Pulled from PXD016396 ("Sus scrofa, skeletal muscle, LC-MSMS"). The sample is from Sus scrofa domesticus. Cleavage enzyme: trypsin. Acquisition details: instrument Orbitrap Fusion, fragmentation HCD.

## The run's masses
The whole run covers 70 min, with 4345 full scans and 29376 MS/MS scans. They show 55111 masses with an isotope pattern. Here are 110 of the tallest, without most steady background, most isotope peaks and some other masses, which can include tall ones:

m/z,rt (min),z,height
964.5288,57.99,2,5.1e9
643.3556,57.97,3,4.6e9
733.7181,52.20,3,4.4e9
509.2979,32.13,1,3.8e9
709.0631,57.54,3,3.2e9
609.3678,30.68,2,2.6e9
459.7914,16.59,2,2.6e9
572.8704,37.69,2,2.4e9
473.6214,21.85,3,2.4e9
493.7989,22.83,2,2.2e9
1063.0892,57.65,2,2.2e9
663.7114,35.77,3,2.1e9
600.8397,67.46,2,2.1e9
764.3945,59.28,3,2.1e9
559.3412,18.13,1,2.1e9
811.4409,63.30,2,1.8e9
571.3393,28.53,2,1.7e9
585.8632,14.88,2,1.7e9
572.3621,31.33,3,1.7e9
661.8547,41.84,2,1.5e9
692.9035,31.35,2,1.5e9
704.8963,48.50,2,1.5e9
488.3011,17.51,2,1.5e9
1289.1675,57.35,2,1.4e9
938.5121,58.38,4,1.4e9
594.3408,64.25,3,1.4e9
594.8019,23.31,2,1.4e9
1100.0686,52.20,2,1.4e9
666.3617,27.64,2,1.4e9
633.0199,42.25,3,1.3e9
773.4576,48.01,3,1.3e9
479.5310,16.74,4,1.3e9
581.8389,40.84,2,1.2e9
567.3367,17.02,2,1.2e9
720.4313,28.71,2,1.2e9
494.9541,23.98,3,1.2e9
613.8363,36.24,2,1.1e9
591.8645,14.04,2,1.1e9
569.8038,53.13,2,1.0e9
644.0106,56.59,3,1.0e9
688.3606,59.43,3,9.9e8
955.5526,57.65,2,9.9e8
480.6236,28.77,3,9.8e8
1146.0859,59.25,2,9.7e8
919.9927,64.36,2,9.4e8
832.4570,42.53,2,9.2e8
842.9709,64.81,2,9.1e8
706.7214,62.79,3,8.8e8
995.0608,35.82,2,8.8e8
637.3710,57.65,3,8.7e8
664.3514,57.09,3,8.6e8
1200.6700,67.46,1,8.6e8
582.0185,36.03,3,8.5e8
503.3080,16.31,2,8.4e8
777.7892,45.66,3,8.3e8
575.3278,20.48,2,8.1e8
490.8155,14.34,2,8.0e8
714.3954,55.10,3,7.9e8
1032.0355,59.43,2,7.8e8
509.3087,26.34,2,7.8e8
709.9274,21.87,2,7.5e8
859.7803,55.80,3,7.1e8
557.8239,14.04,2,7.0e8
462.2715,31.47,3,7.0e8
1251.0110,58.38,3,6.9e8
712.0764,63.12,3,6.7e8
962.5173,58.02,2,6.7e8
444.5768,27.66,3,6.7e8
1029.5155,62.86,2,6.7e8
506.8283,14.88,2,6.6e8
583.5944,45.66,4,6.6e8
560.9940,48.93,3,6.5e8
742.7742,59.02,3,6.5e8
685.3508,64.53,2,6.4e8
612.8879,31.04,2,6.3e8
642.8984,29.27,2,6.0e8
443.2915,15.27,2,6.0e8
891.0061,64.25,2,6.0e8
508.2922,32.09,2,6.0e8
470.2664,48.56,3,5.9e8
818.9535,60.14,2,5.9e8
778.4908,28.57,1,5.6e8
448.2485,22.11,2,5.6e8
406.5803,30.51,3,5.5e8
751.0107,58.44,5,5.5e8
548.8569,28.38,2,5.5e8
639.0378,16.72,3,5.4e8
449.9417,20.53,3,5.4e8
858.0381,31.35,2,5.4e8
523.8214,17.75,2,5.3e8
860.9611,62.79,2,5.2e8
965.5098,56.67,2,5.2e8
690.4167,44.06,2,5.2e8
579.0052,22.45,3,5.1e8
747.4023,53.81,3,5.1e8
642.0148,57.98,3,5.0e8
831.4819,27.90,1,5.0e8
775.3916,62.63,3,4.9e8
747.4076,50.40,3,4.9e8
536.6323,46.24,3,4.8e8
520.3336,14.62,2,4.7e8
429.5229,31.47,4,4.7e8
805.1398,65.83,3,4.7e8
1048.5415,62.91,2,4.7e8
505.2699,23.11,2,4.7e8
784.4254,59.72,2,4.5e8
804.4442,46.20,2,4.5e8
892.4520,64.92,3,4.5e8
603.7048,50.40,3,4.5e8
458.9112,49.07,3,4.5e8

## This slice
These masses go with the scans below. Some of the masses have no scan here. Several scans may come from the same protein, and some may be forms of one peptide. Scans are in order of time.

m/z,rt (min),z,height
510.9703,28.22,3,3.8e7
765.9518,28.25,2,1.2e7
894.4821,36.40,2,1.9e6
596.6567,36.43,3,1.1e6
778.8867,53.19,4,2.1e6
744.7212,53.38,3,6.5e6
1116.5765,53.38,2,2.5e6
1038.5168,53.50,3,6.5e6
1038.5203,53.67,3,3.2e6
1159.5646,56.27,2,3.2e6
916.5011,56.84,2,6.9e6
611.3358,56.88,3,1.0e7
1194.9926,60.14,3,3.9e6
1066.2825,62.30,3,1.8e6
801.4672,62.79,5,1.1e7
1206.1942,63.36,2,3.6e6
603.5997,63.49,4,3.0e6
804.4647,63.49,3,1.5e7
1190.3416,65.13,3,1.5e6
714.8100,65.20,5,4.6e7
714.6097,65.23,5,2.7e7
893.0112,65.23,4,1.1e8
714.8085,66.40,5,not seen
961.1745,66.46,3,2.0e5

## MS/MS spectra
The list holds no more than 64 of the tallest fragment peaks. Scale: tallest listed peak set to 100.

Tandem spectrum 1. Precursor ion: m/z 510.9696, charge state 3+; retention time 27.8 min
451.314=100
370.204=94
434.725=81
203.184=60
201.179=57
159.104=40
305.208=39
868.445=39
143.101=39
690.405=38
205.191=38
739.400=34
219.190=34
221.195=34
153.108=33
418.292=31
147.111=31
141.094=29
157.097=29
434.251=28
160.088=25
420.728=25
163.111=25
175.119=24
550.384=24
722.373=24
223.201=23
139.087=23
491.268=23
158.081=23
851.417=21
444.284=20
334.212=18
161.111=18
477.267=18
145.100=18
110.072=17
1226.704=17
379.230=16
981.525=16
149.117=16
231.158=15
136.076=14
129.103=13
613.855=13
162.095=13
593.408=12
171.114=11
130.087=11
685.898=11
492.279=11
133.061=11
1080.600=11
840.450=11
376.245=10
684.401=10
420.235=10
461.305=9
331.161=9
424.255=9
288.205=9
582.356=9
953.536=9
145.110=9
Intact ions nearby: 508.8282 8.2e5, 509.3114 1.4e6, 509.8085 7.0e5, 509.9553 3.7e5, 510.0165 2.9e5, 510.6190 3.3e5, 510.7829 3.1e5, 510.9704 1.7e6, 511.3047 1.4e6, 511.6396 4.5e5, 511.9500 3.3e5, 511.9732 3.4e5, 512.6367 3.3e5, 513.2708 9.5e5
Peak identities: imm(Y) (136.076), b(1)^2+ (231.158), b(3)^2+ (370.204), b(4)^2+ (434.725), y(1) (451.314), b(1) (461.305), b(5)^2+ (491.268), y(2) (550.384), b(3)-17 (722.373), b(3) (739.400), a(4) (840.450), b(4)-17 (851.417), b(4) (868.445), a(5) (953.536), b(5) (981.525), b(6) (1080.600)
Sequence: (itraq8)-RYDEIVK(itraq8)
Reliability: 98%
From: Eukaryotic translation elongation factor 1 alpha 2 (EEF1A2, A0A8D0T428)

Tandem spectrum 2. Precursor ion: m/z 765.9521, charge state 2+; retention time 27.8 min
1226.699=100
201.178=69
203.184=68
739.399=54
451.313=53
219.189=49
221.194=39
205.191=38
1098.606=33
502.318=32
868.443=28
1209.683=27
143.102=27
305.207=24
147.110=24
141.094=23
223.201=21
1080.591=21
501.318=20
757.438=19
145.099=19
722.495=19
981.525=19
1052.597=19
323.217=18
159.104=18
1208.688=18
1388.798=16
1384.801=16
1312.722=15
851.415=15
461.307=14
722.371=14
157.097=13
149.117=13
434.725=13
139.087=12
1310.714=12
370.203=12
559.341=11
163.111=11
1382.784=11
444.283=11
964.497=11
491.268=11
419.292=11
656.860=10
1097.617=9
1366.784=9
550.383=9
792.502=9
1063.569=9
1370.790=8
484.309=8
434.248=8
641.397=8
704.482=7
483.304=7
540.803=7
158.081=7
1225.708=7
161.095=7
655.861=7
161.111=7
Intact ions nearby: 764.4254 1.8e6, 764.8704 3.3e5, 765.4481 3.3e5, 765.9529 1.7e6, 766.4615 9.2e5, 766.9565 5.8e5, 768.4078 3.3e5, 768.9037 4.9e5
The same neutral mass as scan 1, in a different charge state and at about the same time. Shared peaks include scan 1's b(3), b(4), b(4)^2+, b(5), b(5)^2+, b(6), y(1) and y(2).
Peak identities: b(4)^2+ (434.725), y(1) (451.313), b(1) (461.307), b(5)^2+ (491.268), b(6)^2+ (540.803), y(2) (550.383), b(3)-17 (722.371), b(3) (739.399), p-17^2+ (757.438), y(4) (792.502), b(4)-17 (851.415), b(4) (868.443), b(5)-17 (964.497), b(5) (981.525), y(6)-18 (1052.597), b(6)-17 (1063.569), b(6) (1080.591)
Sequence: (itraq8)-RYDEIVK(itraq8)
Reliability: 98%
From: Eukaryotic translation elongation factor 1 alpha 2 (EEF1A2, A0A8D0T428)

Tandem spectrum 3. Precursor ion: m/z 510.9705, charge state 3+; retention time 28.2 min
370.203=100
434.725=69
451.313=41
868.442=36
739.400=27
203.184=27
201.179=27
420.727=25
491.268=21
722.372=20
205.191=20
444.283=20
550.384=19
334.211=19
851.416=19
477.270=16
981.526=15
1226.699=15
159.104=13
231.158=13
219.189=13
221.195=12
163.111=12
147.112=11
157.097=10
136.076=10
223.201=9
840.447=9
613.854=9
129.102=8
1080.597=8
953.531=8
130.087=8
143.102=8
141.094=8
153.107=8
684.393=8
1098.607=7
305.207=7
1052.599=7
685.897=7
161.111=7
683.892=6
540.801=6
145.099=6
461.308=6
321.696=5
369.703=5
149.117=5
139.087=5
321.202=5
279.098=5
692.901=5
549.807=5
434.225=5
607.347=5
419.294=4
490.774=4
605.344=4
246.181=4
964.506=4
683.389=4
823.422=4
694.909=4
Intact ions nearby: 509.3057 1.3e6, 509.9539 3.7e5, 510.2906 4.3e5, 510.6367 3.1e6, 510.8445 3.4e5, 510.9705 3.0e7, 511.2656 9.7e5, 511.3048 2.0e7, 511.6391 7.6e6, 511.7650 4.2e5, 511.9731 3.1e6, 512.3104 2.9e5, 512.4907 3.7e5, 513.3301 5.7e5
The same neutral mass as scan 2, at another charge and at about the same time. Shared peaks include that scan's b(4), b(4)^2+, b(5), b(5)^2+, b(6), b(6)^2+, y(1) and y(2).
Peak identities: imm(Y) (136.076), b(1)^2+ (231.158), int YD (279.098), b(3)^2+ (370.203), b(4)^2+ (434.725), y(1) (451.313), b(1) (461.308), b(5)^2+ (491.268), b(6)^2+ (540.801), y(2) (550.384), b(2)-17 (607.347), b(3)-17 (722.372), b(3) (739.400), a(4) (840.447), b(4)-17 (851.416), b(4) (868.442), a(5) (953.531), b(5)-17 (964.506), b(5) (981.526), a(6) (1052.599), b(6) (1080.597)
Sequence: (itraq8)-RYDEIVK(itraq8)
Reliability: 98%
From: Eukaryotic translation elongation factor 1 alpha 2 (EEF1A2, A0A8D0T428)

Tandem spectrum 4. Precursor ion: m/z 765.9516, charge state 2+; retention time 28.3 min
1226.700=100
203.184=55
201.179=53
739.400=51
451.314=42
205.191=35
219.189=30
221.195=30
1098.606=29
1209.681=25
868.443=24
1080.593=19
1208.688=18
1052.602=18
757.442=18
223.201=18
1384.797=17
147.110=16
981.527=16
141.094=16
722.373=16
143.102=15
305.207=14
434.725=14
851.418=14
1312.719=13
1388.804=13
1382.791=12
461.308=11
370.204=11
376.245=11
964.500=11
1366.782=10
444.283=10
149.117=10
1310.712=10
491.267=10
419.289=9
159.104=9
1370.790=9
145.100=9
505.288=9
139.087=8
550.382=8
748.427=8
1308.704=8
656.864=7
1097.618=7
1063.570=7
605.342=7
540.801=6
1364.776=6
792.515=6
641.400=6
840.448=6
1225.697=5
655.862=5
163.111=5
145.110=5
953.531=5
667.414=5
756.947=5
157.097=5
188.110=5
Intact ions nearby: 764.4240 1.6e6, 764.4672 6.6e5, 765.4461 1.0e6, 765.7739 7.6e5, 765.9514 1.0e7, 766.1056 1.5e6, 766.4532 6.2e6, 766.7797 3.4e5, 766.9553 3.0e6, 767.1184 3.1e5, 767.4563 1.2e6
The same precursor as scan 2 and at about the same time. The peaks in common include that scan's b(4)^2+, b(5), b(5)^2+, b(6), b(6)^2+, y(1), y(2) and y(4).
Peak identities: b(4)^2+ (434.725), y(1) (451.314), b(1) (461.308), b(5)^2+ (491.267), b(6)^2+ (540.801), y(2) (550.382), b(3)-17 (722.373), b(3) (739.400), p-18^2+ (756.947), p-17^2+ (757.442), y(4) (792.515), a(4) (840.448), b(4)-17 (851.418), b(4) (868.443), a(5) (953.531), b(5)-17 (964.500), b(5) (981.527), a(6) (1052.602), b(6)-17 (1063.570), b(6) (1080.593)
Sequence: (itraq8)-RYDEIVK(itraq8)
Reliability: 98%
From: Eukaryotic translation elongation factor 1 alpha 2 (EEF1A2, A0A8D0T428)

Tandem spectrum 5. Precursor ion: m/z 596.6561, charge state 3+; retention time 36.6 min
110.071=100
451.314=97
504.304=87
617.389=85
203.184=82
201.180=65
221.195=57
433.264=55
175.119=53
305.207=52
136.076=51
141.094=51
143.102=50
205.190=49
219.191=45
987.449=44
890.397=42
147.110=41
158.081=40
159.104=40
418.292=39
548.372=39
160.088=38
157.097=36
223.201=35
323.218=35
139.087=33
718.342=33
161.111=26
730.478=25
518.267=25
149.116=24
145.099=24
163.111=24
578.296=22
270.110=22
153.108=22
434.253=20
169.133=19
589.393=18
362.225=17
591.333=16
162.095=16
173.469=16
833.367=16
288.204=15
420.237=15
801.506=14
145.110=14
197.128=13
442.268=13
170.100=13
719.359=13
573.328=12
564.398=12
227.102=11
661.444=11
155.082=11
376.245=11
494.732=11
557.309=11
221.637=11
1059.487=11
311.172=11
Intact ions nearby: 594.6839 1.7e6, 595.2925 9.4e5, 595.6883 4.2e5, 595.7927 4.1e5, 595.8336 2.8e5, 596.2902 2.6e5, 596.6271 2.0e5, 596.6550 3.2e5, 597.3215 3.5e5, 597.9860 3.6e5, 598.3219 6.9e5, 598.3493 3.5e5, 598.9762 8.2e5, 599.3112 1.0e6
Peak identities: y(1) (175.119), b(1) (433.264), b(2) (504.304), y(4) (518.267), a(3) (589.393), b(3) (617.389), y(6) (718.342), b(4) (730.478), b(5) (801.506), y(7) (833.367), y(8) (890.397), y(9) (987.449)
Sequence: (itraq8)-QALIAPGDAESQQR
Reliability: 99%
From: Talin 2 (TLN2, A0A8D1AWZ4)

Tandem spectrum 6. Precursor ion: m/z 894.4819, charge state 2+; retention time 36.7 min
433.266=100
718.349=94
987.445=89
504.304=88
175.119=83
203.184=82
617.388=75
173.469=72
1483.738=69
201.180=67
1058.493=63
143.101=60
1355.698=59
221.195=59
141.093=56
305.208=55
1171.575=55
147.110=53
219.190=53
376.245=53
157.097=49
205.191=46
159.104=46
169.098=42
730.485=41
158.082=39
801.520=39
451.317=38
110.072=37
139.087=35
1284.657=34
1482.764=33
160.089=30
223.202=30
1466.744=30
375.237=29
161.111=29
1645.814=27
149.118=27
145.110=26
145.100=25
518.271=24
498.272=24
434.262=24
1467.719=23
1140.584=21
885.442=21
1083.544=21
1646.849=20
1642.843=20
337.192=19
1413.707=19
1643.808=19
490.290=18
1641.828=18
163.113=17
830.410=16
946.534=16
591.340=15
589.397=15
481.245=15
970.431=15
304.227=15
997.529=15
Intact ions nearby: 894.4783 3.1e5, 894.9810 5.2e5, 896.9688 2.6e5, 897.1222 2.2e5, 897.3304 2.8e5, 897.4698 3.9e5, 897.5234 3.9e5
Same neutral mass as scan 5, at another charge and at about the same time. Recurring here: scan 5's b(2), b(3), b(4), b(5), y(1), y(4), y(6) and y(9).
Peak identities: y(1) (175.119), b(1) (433.266), b(2) (504.304), y(4) (518.271), a(3) (589.397), b(3) (617.388), y(6) (718.349), b(4) (730.485), b(5) (801.520), y(9)-17 (970.431), y(9) (987.445), y(10) (1058.493), y(11) (1171.575), y(12) (1284.657), y(13) (1355.698)
Sequence: (itraq8)-QALIAPGDAESQQR
Reliability: 99%
From: Talin 2 (TLN2, A0A8D1AWZ4)

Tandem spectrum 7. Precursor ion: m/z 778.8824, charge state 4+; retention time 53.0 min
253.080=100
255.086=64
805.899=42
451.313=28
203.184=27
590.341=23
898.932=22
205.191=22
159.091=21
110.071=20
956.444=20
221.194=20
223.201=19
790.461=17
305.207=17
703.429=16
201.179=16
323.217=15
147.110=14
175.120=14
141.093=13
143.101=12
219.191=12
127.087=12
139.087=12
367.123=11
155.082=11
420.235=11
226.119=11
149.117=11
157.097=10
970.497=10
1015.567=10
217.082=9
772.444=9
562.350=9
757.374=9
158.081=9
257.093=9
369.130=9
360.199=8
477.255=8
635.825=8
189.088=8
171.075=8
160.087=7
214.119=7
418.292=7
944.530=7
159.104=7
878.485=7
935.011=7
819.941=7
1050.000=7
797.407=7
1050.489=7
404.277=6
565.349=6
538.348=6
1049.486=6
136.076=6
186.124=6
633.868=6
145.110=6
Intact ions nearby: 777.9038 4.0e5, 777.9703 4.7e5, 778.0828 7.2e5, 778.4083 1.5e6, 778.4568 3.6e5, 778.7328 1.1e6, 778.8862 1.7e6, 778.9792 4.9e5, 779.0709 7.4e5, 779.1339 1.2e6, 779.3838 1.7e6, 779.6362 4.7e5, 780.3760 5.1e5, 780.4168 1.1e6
Peak identities: imm(W) (159.091), y(1) (175.120), int PGA (226.119), y(4) (360.199), b(1) (420.235), b(2) (477.255), a(3) (562.350), b(3) (590.341), y(13)^2+ (635.825), b(4) (703.429), y(16)^2+ (757.374), b(5)-18 (772.444), b(5) (790.461), y(17)^2+ (805.899), y(19)^2+ (898.932), b(7) (944.530), y(20)^2+ (956.444), y(10) (970.497), b(8) (1015.567), y(21)^2+ (1049.486)
Sequence: (itraq8)-DGLLSPGAWN(deam)GEPGGEGSRPVTPSEGAGR
Reliability: 90%
From: Junctophilin (A0A8D1KF37)

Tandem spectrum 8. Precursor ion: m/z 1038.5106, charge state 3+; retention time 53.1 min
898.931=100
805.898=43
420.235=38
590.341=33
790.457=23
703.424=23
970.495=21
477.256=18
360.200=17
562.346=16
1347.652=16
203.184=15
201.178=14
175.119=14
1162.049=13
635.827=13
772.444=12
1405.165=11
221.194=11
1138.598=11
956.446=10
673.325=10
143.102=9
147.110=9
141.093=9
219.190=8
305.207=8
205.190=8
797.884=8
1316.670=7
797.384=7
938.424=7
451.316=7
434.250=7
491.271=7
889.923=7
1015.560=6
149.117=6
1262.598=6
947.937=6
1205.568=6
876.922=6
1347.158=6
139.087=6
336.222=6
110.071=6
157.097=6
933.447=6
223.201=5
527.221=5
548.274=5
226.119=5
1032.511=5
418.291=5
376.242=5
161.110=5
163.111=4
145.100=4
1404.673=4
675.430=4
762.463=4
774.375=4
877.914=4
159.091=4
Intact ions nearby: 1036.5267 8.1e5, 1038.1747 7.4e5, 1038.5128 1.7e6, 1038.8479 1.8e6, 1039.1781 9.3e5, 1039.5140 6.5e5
Peak identities: imm(W) (159.091), y(1) (175.119), int PGA (226.119), y(4) (360.200), b(1) (420.235), b(2) (477.256), int PGAWN(deam) (527.221), a(3) (562.346), b(3) (590.341), y(13)^2+ (635.827), y(7) (673.325), a(4) (675.430), b(4) (703.424), a(5) (762.463), b(5)-18 (772.444), y(8) (774.375), b(5) (790.457), y(17)-17^2+ (797.384), y(17)-17^2+ 13C (797.884), y(17)^2+ (805.898), y(19)-18^2+ (889.923), y(19)^2+ (898.931), y(20)-17^2+ (947.937), y(20)^2+ (956.446), y(10) (970.495), b(8) (1015.560), p-17^3+ (1032.511), y(24)^2+ (1162.049), y(25)^2+ (1205.568), b(10) (1316.670), y(28)^2+ (1347.158), y(28)^2+ 13C (1347.652)
Sequence: (itraq8)-DGLLSPGAWN(deam)GEPGGEGSRPVTPSEGAGR as its M+1 isotope
Reliability: 90%
From: Junctophilin (A0A8D1KF37)

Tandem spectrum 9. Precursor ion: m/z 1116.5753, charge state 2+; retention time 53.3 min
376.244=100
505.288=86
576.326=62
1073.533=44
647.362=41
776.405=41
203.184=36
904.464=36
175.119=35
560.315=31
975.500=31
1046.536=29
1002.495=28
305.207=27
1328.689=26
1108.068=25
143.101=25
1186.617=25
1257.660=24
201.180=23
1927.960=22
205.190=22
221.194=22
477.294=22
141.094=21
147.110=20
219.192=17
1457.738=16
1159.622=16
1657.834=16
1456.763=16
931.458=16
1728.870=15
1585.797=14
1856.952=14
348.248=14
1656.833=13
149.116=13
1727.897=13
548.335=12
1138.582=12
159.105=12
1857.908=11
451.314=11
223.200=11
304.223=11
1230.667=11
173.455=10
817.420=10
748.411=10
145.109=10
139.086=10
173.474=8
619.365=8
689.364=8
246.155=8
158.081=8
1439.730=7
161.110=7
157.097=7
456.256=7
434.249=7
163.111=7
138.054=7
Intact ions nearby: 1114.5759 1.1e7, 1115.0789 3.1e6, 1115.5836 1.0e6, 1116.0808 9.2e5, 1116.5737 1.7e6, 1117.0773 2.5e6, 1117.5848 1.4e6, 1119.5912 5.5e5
Peak identities: y(1) (175.119), y(2) (246.155), b(1) (376.244), y(4)-17 (456.256), a(2) (477.294), b(2) (505.288), a(3) (548.335), y(5) (560.315), b(3) (576.326), b(4) (647.362), y(6) (689.364), a(5) (748.411), b(5) (776.405), y(7) (817.420), b(6) (904.464), y(8) (931.458), b(7) (975.500), y(9) (1002.495), b(8) (1046.536), y(10) (1073.533), p-17^2+ (1108.068), b(9) (1159.622), y(11) (1186.617), b(10) (1230.667), y(12) (1257.660), y(13) (1328.689), y(14)-17 (1439.730), y(14) (1456.763), y(15) (1585.797), y(16) (1656.833), y(16) 13C (1657.834), y(17) (1727.897)
Sequence: (itraq8)-AEAAEQAALAANQESNIAR
Reliability: 99%
From: Junctophilin (A0A8D1KF37)

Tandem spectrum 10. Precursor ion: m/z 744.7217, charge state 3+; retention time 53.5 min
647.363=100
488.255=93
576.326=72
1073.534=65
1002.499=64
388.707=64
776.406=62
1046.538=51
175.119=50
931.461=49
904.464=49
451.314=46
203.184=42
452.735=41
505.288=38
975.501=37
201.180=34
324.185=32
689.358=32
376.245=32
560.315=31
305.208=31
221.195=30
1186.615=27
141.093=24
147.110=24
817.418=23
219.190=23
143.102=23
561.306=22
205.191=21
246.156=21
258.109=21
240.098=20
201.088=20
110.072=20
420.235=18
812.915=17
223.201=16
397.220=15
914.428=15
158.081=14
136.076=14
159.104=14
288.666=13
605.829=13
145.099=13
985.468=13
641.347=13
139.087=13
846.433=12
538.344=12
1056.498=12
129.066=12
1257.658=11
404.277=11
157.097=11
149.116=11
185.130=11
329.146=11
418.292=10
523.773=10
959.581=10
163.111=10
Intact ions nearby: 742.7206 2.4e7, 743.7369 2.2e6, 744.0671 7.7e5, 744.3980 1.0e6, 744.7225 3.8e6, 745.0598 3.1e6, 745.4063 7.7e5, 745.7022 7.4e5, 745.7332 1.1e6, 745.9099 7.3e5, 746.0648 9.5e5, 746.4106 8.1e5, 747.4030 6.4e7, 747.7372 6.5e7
Same neutral mass as scan 9, in a different charge state and at about the same time. The peaks in common include scan 9's y(5), y(6), y(7), y(8), y(9), y(10), y(11) and y(12).
Peak identities: y(1) (175.119), int AL (185.130), int EA (201.088), int EQ-18 (240.098), y(2) (246.156), int EQ (258.109), int AEQ (329.146), b(1) (376.245), b(2) (505.288), y(5) (560.315), b(3) (576.326), b(4) (647.363), y(6) (689.358), b(5) (776.406), y(7) (817.418), b(6) (904.464), y(8)-17 (914.428), y(8) (931.461), b(7) (975.501), y(9)-17 (985.468), y(9) (1002.499), b(8) (1046.538), y(10)-17 (1056.498), y(10) (1073.534), y(11) (1186.615), y(12) (1257.658)
Sequence: (itraq8)-AEAAEQAALAANQESNIAR
Reliability: 99%
From: Junctophilin (A0A8D1KF37)

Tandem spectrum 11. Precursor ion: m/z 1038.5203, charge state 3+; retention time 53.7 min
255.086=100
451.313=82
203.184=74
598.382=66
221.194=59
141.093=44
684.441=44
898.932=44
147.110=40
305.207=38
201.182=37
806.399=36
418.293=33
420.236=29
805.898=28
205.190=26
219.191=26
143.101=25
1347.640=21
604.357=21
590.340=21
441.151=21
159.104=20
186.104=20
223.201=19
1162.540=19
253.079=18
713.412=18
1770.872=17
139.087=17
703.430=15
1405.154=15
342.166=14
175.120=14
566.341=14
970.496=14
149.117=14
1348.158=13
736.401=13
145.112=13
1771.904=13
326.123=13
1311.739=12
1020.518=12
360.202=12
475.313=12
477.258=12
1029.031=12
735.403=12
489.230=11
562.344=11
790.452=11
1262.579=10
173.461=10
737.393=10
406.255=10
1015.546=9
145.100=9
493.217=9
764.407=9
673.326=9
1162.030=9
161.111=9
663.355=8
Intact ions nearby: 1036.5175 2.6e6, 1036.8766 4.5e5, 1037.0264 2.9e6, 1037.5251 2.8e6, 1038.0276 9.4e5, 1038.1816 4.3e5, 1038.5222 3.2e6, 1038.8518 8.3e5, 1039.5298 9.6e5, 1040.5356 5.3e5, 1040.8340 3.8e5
Peak identities: y(1) (175.120), y(4) (360.202), b(1) (420.236), b(2) (477.258), a(3) (562.344), b(3) (590.340), y(7) (673.326), b(4) (703.430), b(5) (790.452), y(17)^2+ (805.898), y(17)^2+ 13C (806.399), y(19)^2+ (898.932), y(10) (970.496), y(24)^2+ (1162.030), y(24)^2+ 13C (1162.540)
Sequence: (itraq8)-DGLLSPGAWN(deam)GEPGGEGSRPVTPSEGAGR as its M+1 isotope
Reliability: 70%
Next best: (itraq8)-DGLLSPGAWNGEPGGEGSRPVTPSEGAGR as its M+2 isotope (20%)
The extra dalton could be deamidation or an isotope peak.
From: Junctophilin (A0A8D1KF37)

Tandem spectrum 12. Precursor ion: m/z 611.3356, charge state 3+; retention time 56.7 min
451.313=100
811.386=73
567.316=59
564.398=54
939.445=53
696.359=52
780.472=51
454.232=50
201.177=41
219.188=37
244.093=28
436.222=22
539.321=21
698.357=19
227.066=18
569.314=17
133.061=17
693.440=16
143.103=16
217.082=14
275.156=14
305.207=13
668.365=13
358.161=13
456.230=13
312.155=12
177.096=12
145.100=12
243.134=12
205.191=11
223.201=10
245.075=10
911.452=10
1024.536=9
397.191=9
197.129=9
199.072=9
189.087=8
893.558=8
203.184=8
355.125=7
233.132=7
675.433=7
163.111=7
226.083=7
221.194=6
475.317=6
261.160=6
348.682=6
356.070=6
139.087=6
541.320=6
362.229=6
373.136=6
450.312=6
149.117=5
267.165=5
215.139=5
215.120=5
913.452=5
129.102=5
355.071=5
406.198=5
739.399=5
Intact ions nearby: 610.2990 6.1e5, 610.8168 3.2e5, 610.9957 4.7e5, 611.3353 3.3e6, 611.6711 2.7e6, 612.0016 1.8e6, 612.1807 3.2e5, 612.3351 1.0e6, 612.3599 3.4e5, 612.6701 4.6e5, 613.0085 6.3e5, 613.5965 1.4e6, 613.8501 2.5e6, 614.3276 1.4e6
Peak identities: int ES-28 (189.087), int ES-18 (199.072), int LE-28 (215.139), int ES (217.082), int LE (243.134), int DQ (244.093), int EDQ-18 (355.125), int EDQ (373.136), y(1) (451.313), a(2) (539.321), y(2) (564.398), b(2) (567.316), a(3) (668.365), b(3) (696.359), y(9)-17^2+ (698.357), y(4) (780.472), b(4) (811.386), y(5) (893.558), b(5) (939.445)
Sequence: (itraq8)-DFEDQLESLK(itraq8)
Reliability: 90%
Next best: (itraq8)-DFEDQLSELK(itraq8) (10%)
The peaks leave doubt about the order of one residue pair.
From: Nesprin-2 (SYNE2, A0A8D1RU35)

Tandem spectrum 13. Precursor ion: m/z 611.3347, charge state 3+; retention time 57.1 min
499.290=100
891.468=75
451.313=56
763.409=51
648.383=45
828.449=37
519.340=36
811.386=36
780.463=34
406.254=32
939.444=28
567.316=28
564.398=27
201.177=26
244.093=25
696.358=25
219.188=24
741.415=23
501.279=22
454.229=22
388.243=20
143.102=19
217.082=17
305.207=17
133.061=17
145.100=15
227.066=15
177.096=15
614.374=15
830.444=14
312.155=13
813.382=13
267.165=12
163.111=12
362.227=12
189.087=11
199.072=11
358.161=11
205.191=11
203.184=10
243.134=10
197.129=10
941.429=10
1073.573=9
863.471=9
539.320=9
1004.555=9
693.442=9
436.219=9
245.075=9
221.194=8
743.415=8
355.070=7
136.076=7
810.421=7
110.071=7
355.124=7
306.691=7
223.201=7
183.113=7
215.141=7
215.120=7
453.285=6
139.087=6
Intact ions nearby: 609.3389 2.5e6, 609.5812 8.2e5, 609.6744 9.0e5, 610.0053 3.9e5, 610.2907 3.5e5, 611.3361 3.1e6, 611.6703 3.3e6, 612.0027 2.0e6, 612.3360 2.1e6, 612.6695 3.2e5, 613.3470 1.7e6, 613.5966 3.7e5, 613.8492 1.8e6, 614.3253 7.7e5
Same precursor as scan 12 and at about the same time. Shared peaks include that scan's b(2), b(3), b(4), b(5), y(1), y(2) and y(4).
Peak identities: y(1) (451.313), a(2) (539.320), y(2) (564.398), b(2) (567.316), b(3) (696.358), y(4) (780.463), b(4) (811.386), b(5) (939.444)
Sequence: (itraq8)-DFEDQLESLK(itraq8)
Reliability: 98%
From: Nesprin-2 (SYNE2, A0A8D1RU35)

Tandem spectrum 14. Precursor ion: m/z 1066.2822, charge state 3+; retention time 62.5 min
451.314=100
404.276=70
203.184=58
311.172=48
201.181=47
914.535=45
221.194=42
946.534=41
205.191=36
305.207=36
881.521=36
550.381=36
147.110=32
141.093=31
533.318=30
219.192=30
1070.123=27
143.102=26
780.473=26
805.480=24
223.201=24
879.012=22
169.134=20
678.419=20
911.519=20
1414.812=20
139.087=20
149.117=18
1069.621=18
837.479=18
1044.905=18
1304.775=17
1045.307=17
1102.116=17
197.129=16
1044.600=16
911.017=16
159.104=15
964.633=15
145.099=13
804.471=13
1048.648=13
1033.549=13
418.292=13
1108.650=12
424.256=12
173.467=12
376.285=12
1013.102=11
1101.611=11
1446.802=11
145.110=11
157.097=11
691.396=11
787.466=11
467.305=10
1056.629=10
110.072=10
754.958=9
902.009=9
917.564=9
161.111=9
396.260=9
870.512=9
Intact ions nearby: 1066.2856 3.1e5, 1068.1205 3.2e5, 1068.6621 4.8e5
Peak identities: int PVN (311.172), a(1) (376.285), b(1) (404.276), int PVNI (424.256), y(1) (451.314), b(2) (533.318), y(2) (550.381), b(4) (691.396), y(4) (780.473), b(5) (804.471), b(5) 13C (805.480), b(13)^2+ (837.479), y(5) (881.521), b(14)-18^2+ (902.009), b(14)^2+ (911.017), y(14)^2+ (911.519), b(6) (917.564), b(15)^2+ (946.534), b(17)^2+ (1044.600), b(7)-17 (1056.629), b(18)^2+ (1101.611), b(18)^2+ 13C (1102.116), y(7) (1108.650), y(9) (1304.775)
Sequence: (itraq8)-VETGILRP(ox)GMVVTFAPVNITTEVK(itraq8) as its M+1 isotope
Reliability: 75%
Next best: (itraq8)-VETGILRPGM(ox)VVTFAPVNITTEVK(itraq8) as its M+1 isotope (20%)
Localization is not certain.
From: Eukaryotic translation elongation factor 1 alpha 2 (EEF1A2, A0A8D0T428)

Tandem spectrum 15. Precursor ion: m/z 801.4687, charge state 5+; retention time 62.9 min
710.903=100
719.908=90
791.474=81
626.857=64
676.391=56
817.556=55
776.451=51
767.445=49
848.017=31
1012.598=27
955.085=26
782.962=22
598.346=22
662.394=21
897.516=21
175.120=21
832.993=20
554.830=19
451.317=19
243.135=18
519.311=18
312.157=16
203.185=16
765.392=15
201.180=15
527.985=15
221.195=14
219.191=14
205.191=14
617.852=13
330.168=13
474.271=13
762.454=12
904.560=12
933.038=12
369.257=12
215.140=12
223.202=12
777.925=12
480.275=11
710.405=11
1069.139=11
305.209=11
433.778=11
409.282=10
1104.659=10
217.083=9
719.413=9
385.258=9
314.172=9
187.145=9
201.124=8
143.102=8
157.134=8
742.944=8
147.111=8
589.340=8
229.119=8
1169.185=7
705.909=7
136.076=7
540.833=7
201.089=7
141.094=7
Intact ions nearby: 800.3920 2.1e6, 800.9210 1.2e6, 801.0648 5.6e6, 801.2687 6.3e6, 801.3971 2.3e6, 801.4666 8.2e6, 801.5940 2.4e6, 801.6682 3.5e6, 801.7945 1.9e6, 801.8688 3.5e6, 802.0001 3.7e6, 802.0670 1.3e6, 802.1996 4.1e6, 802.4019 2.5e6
Peak identities: y(1) (175.120), int TI-28 (187.145), int EA (201.089), int SL (201.124), int TI (215.140), int DT (217.083), int LD (229.119), int LE (243.135), int LDT-18 (312.157), int LEA (314.172), int LDT (330.168), b(1)^2+ (369.257), y(3) (385.258), y(4)^2+ (409.282), b(2)^2+ (433.778), b(4)^2+ (519.311), y(11)^3+ (527.985), b(5)^2+ (554.830), b(6)-18^2+ (589.340), b(6)^2+ (598.346), b(7)-18^2+ (617.852), b(7)^2+ (626.857), b(8)^2+ (676.391), b(9)-18^2+ (710.903), b(9)^2+ (719.908), y(10)^2+ (742.944), b(10)-18^2+ (767.445), b(10)^2+ (776.451), y(11)-17^2+ (782.962), y(11)^2+ (791.474), y(4) (817.556), b(11)^2+ (832.993), y(12)^2+ (848.017), b(12)^2+ (897.516), y(13)^2+ (904.560), b(13)^2+ (933.038), y(14)^2+ (955.085), y(15)^2+ (1012.598), y(16)^2+ (1069.139), y(17)^2+ (1104.659), y(18)^2+ (1169.185)
Sequence: (itraq8)-K(itraq8)EGNASGVSLLEALDTILPPTRPTDK(itraq8)PLR as its M+2 isotope
Reliability: 99%
From: Eukaryotic translation elongation factor 1 alpha 2 (EEF1A2, A0A8D0T428)

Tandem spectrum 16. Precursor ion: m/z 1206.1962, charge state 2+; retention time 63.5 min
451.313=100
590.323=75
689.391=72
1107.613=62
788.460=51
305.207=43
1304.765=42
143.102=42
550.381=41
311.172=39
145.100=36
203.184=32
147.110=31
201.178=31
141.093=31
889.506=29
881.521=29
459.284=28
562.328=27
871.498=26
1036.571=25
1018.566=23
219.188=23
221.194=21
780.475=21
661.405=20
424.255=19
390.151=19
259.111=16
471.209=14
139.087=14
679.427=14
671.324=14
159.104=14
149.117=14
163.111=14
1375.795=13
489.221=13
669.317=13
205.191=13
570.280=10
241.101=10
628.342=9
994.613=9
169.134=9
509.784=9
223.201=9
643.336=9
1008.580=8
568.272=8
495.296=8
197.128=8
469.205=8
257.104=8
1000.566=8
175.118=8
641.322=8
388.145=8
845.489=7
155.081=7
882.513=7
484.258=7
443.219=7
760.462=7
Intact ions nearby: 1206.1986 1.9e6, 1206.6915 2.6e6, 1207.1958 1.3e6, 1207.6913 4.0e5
Peak identities: int PV-28 (169.134), int PV (197.128), int PVN (311.172), int PVNI (424.255), y(1) (451.313), b(2) (459.284), y(2) (550.381), a(3) (562.328), b(3) (590.323), y(3)-18 (661.405), y(3) (679.427), b(4) (689.391), a(5) (760.462), y(4) (780.475), b(5) (788.460), b(6)-18 (871.498), y(5) (881.521), b(6) (889.506), y(6) (994.613), a(7) (1008.580), b(7)-18 (1018.566), b(7) (1036.571), b(8) (1107.613), y(9) (1304.765), y(10) (1375.795)
Sequence: (itraq8)-PGMVVTFAPVNITTEVK(itraq8)
Reliability: 99%
From: Eukaryotic translation elongation factor 1 alpha 2 (EEF1A2, A0A8D0T428)

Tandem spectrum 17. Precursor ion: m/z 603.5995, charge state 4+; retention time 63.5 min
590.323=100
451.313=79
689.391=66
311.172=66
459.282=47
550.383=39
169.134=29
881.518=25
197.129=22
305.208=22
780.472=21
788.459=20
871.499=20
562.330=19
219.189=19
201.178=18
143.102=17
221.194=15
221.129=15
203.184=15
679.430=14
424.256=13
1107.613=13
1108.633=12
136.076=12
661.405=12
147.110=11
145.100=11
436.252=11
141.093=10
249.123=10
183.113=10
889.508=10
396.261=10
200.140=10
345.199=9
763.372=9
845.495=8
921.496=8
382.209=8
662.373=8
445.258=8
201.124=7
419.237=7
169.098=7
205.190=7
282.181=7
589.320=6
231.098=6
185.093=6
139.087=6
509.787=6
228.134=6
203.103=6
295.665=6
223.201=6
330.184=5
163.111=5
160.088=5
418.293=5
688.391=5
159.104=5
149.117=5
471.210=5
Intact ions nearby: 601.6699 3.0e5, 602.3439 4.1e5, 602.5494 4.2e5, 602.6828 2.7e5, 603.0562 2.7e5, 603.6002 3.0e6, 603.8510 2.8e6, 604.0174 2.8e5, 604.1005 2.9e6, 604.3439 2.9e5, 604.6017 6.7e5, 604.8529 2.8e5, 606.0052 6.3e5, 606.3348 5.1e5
Same neutral mass as scan 16, at another charge and at about the same time. Shared peaks include that scan's b(5), b(6), b(8), y(1), y(2), y(3), y(4) and y(5).
Peak identities: int PV-28 (169.134), int TT-18 (185.093), int PV (197.129), int NI-28 (200.140), int TT (203.103), int TF-28 (221.129), int NI (228.134), int TE (231.098), int TF (249.123), int PVN (311.172), int MVV (330.184), int APVN (382.209), int PVNI (424.256), y(1) (451.313), b(2) (459.282), y(2) (550.383), a(3) (562.330), b(3) (590.323), y(3)-18 (661.405), y(3) (679.430), b(4) (689.391), y(4) (780.472), b(5) (788.459), b(6)-18 (871.499), y(5) (881.518), b(6) (889.508), b(8) (1107.613), y(7) (1108.633)
Sequence: (itraq8)-PGMVVTFAPVNITTEVK(itraq8)
Reliability: 99%
From: Eukaryotic translation elongation factor 1 alpha 2 (EEF1A2, A0A8D0T428)

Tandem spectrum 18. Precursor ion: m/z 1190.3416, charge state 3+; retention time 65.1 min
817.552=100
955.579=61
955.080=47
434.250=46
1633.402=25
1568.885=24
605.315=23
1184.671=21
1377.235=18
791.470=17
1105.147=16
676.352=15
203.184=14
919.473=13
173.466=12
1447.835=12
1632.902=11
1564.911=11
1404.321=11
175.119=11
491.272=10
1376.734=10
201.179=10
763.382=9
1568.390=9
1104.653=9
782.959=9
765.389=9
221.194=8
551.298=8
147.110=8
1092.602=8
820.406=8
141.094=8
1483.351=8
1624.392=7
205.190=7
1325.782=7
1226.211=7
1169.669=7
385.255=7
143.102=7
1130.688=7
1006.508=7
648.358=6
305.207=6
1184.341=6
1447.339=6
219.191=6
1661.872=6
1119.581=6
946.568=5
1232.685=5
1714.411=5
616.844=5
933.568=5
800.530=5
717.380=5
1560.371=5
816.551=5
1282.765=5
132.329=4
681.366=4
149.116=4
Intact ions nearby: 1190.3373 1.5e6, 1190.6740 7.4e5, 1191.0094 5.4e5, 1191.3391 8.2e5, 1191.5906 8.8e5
Peak identities: y(1) (175.119), y(3) (385.255), b(1) (434.250), b(2) (491.272), b(3) (605.315), a(4) (648.358), b(4) (676.352), b(5) (763.382), y(11)-17^2+ (782.959), y(11)^2+ (791.470), y(4)-17 (800.530), y(4) (817.552), b(6) (820.406), b(7) (919.473), y(14)-17^2+ (946.568), y(14)^2+ (955.080), y(14)^2+ 13C (955.579), b(8) (1006.508), y(17)^2+ (1104.653), y(17)^2+ 13C (1105.147), b(9) (1119.581), y(7) (1130.688), p-18^3+ (1184.341), p-17^3+ (1184.671), b(10) (1232.685), y(21)^2+ (1325.782), b(24)^2+ (1376.734), b(24)^2+ 13C (1377.235), y(24)^2+ (1447.339), y(24)^2+ 13C (1447.835), y(11)-17 (1564.911), y(27)^2+ (1568.390), y(27)^2+ 13C (1568.885), b(26)-17^2+ (1632.902), b(26)-17^2+ 13C (1633.402)
Sequence: (itraq8)-EGNASGVSLLEALDTILPPTRPTDK(itraq8)PLR
Reliability: 99%
From: Eukaryotic translation elongation factor 1 alpha 2 (EEF1A2, A0A8D0T428)

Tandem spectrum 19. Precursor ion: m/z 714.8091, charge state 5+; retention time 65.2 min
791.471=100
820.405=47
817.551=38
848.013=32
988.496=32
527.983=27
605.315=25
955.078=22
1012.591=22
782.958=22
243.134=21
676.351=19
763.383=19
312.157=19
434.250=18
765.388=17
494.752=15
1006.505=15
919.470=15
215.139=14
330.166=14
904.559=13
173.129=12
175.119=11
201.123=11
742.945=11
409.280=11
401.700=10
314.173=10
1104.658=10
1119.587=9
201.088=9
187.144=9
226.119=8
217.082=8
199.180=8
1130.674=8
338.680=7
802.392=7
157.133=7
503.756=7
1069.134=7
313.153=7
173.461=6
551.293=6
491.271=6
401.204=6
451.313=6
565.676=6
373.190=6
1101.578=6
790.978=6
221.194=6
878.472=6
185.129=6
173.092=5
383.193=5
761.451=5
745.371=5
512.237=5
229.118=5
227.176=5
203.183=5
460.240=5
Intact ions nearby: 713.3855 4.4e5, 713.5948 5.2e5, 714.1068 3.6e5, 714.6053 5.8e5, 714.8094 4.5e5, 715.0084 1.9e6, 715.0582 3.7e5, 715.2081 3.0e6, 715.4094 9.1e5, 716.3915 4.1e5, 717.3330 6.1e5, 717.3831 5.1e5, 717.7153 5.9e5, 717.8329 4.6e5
Peak identities: int AL-28 (157.133), int EA-28 (173.092), int SL-28 (173.129), y(1) (175.119), int AL (185.129), int TI-28 (187.144), int LL-28 (199.180), int EA (201.088), int SL (201.123), int TI (215.139), int DT (217.082), int LL (227.176), int LD (229.118), int LE (243.134), int LDT-18 (312.157), int LDT (330.166), int ALDT (401.204), y(4)^2+ (409.280), b(1) (434.250), b(2) (491.271), y(11)^3+ (527.983), y(12)^3+ (565.676), b(3) (605.315), b(4) (676.351), y(10)^2+ (742.945), b(5)-18 (745.371), b(5) (763.383), y(11)-17^2+ (782.958), y(11)^2+ (791.471), b(6)-18 (802.392), y(4) (817.551), b(6) (820.405), y(12)^2+ (848.013), y(13)^2+ (904.559), b(7) (919.470), y(14)^2+ (955.078), b(8)-18 (988.496), b(8) (1006.505), y(15)^2+ (1012.591), y(16)^2+ (1069.134), b(9)-18 (1101.578), y(17)^2+ (1104.658), b(9) (1119.587), y(7) (1130.674)
Sequence: (itraq8)-EGNASGVSLLEALDTILPPTRPTDK(itraq8)PLR as its M+1 isotope
Reliability: 99%
From: Eukaryotic translation elongation factor 1 alpha 2 (EEF1A2, A0A8D0T428)

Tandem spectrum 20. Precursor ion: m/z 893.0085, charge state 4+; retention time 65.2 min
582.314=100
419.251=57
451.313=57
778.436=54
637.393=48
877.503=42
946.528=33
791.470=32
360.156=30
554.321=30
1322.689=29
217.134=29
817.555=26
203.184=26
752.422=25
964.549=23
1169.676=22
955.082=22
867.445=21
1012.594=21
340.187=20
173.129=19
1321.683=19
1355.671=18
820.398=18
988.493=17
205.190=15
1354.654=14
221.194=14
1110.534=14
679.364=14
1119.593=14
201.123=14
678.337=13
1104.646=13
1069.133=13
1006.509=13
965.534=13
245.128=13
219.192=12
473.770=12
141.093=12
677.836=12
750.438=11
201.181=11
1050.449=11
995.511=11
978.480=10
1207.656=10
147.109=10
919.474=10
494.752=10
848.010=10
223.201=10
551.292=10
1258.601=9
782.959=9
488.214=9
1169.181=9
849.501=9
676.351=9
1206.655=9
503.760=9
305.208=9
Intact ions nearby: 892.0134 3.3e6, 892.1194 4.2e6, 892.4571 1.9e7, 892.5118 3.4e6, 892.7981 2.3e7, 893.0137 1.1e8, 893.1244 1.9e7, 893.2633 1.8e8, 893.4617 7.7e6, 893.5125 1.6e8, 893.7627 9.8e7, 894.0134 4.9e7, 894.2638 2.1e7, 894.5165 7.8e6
The same neutral mass as scan 18, at another charge and at about the same time. Shared peaks include scan 18's b(6), b(7), b(8), b(9), y(4), y(11)^2+, y(14)^2+ and y(17)^2+.
Peak identities: b(4) (676.351), y(11)-17^2+ (782.959), y(11)^2+ (791.470), y(4) (817.555), b(6) (820.398), y(12)^2+ (848.010), b(7) (919.474), y(14)^2+ (955.082), b(8)-18 (988.493), b(8) (1006.509), y(15)^2+ (1012.594), y(16)^2+ (1069.133), y(17)^2+ (1104.646), b(9) (1119.593), y(18)^2+ (1169.181), y(18)^2+ 13C (1169.676)
Sequence: (itraq8)-EGNASGVSLLEALDTILPPTRPTDK(itraq8)PLR
Reliability: 90%
From: Eukaryotic translation elongation factor 1 alpha 2 (EEF1A2, A0A8D0T428)

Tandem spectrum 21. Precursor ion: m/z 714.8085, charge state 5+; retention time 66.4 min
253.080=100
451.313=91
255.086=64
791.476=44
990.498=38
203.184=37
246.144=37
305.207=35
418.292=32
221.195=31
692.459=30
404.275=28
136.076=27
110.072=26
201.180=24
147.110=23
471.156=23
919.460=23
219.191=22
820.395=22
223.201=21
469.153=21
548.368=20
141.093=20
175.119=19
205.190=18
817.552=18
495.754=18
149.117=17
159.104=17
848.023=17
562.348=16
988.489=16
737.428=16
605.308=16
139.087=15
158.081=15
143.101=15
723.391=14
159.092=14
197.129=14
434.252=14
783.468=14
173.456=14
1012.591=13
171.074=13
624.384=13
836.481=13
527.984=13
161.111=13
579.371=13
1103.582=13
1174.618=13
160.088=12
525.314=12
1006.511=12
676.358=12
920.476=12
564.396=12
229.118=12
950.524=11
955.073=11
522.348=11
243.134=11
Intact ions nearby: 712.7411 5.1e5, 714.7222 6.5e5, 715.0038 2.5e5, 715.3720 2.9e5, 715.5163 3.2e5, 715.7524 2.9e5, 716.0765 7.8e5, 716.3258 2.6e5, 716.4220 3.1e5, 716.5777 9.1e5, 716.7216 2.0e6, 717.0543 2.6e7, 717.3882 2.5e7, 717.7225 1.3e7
Peak identities: y(1) (175.119), b(1) (434.252), y(11)^3+ (527.984), b(3) (605.308), b(4) (676.358), y(11)^2+ (791.476), y(4) (817.552), b(6) (820.395), y(12)^2+ (848.023), b(7) (919.460), y(14)^2+ (955.073), b(8)-18 (988.489), b(8) (1006.511), y(15)^2+ (1012.591)
Sequence: (itraq8)-EGNASGVSLLEALDTILPPTRPTDK(itraq8)PLR as its M+1 isotope
Reliability: 90%
From: Eukaryotic translation elongation factor 1 alpha 2 (EEF1A2, A0A8D0T428)

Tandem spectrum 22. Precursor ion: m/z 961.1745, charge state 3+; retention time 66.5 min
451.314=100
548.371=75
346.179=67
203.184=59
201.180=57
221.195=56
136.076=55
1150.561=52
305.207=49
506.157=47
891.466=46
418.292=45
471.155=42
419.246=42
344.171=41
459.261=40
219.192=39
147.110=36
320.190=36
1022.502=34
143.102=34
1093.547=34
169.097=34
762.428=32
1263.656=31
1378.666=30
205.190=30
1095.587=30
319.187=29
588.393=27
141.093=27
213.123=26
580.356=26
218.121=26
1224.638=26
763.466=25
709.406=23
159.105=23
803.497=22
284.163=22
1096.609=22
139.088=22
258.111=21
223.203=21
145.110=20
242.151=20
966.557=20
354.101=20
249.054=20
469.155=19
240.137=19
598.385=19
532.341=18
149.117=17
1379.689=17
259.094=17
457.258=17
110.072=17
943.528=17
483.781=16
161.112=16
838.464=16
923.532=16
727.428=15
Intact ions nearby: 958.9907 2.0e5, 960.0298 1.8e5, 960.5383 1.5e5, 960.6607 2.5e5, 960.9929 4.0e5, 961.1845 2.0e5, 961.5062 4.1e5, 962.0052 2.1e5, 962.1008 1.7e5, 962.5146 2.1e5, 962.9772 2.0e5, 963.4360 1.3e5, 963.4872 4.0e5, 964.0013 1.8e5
Peak identities: imm(Y) (136.076), b(1) (418.292), y(1) (451.314), y(2) (580.356), b(3) (588.393), y(3) (709.406), b(5) (803.497), y(5) (923.532), b(6) (966.557), b(7) (1095.587), b(8) (1224.638)
Sequence: (itraq8)-IGITNYEEYSLIQETIEEK(itraq8) as its M+1 isotope
Reliability: 70%
Next best: (itraq8)-IGITNYEEYSLIQ(deam)ETIEEK(itraq8) (30%)
The extra dalton could be deamidation or an isotope peak.
From: Talin 2 (TLN2, A0A8D1AWZ4)

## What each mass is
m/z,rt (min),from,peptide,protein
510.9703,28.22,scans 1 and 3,(itraq8)-RYDEIVK(itraq8),EEF1A2
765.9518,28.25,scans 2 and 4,(itraq8)-RYDEIVK(itraq8),EEF1A2
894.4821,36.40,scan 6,(itraq8)-QALIAPGDAESQQR,TLN2
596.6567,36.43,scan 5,(itraq8)-QALIAPGDAESQQR,TLN2
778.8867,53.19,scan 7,(itraq8)-DGLLSPGAWN(deam)GEPGGEGSRPVTPSEGAGR,Junctophilin (A0A8D1KF37)
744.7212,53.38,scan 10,(itraq8)-AEAAEQAALAANQESNIAR,Junctophilin (A0A8D1KF37)
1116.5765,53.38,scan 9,(itraq8)-AEAAEQAALAANQESNIAR,Junctophilin (A0A8D1KF37)
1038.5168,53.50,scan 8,(itraq8)-DGLLSPGAWN(deam)GEPGGEGSRPVTPSEGAGR as its M+1 isotope,Junctophilin (A0A8D1KF37)
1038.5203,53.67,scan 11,(itraq8)-DGLLSPGAWN(deam)GEPGGEGSRPVTPSEGAGR as its M+1 isotope (uncertain),Junctophilin (A0A8D1KF37)
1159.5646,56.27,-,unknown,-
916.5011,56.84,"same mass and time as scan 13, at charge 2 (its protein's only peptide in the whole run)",(itraq8)-DFEDQLESLK(itraq8),SYNE2 (rests on one peptide)
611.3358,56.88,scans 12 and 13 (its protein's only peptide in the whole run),(itraq8)-DFEDQLESLK(itraq8),SYNE2 (rests on one peptide)
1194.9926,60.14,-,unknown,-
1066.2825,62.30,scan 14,(itraq8)-VETGILRP(ox)GMVVTFAPVNITTEVK(itraq8) as its M+1 isotope (site uncertain),EEF1A2
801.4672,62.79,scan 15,(itraq8)-K(itraq8)EGNASGVSLLEALDTILPPTRPTDK(itraq8)PLR as its M+2 isotope,EEF1A2
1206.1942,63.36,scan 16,(itraq8)-PGMVVTFAPVNITTEVK(itraq8),EEF1A2
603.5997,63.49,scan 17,(itraq8)-PGMVVTFAPVNITTEVK(itraq8),EEF1A2
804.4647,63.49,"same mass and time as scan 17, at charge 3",(itraq8)-PGMVVTFAPVNITTEVK(itraq8),EEF1A2
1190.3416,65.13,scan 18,(itraq8)-EGNASGVSLLEALDTILPPTRPTDK(itraq8)PLR,EEF1A2
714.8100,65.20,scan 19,(itraq8)-EGNASGVSLLEALDTILPPTRPTDK(itraq8)PLR as its M+1 isotope,EEF1A2
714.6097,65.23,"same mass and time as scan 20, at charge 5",(itraq8)-EGNASGVSLLEALDTILPPTRPTDK(itraq8)PLR,EEF1A2
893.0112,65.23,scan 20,(itraq8)-EGNASGVSLLEALDTILPPTRPTDK(itraq8)PLR,EEF1A2
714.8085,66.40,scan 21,(itraq8)-EGNASGVSLLEALDTILPPTRPTDK(itraq8)PLR as its M+1 isotope,EEF1A2
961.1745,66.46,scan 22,(itraq8)-IGITNYEEYSLIQETIEEK(itraq8) as its M+1 isotope (uncertain),TLN2

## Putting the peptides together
- Scans 1, 2, 3, 4, 14, 15, 16, 17, 18, 19, 20 and 21: 5 peptides of Eukaryotic translation elongation factor 1 alpha 2 (EEF1A2, A0A8D0T428). These scans cover residues 351-357, 404-432 and 452-475 of its 648 residues.
- Scans 5, 6 and 22: 2 peptides of Talin 2 (TLN2, A0A8D1AWZ4). These scans cover residues 121-139 and 1173-1186 of its 2542 residues.
- Scans 7, 8, 9, 10 and 11: 2 peptides of Junctophilin (A0A8D1KF37). These scans cover residues 395-413 and 502-530 of its 692 residues.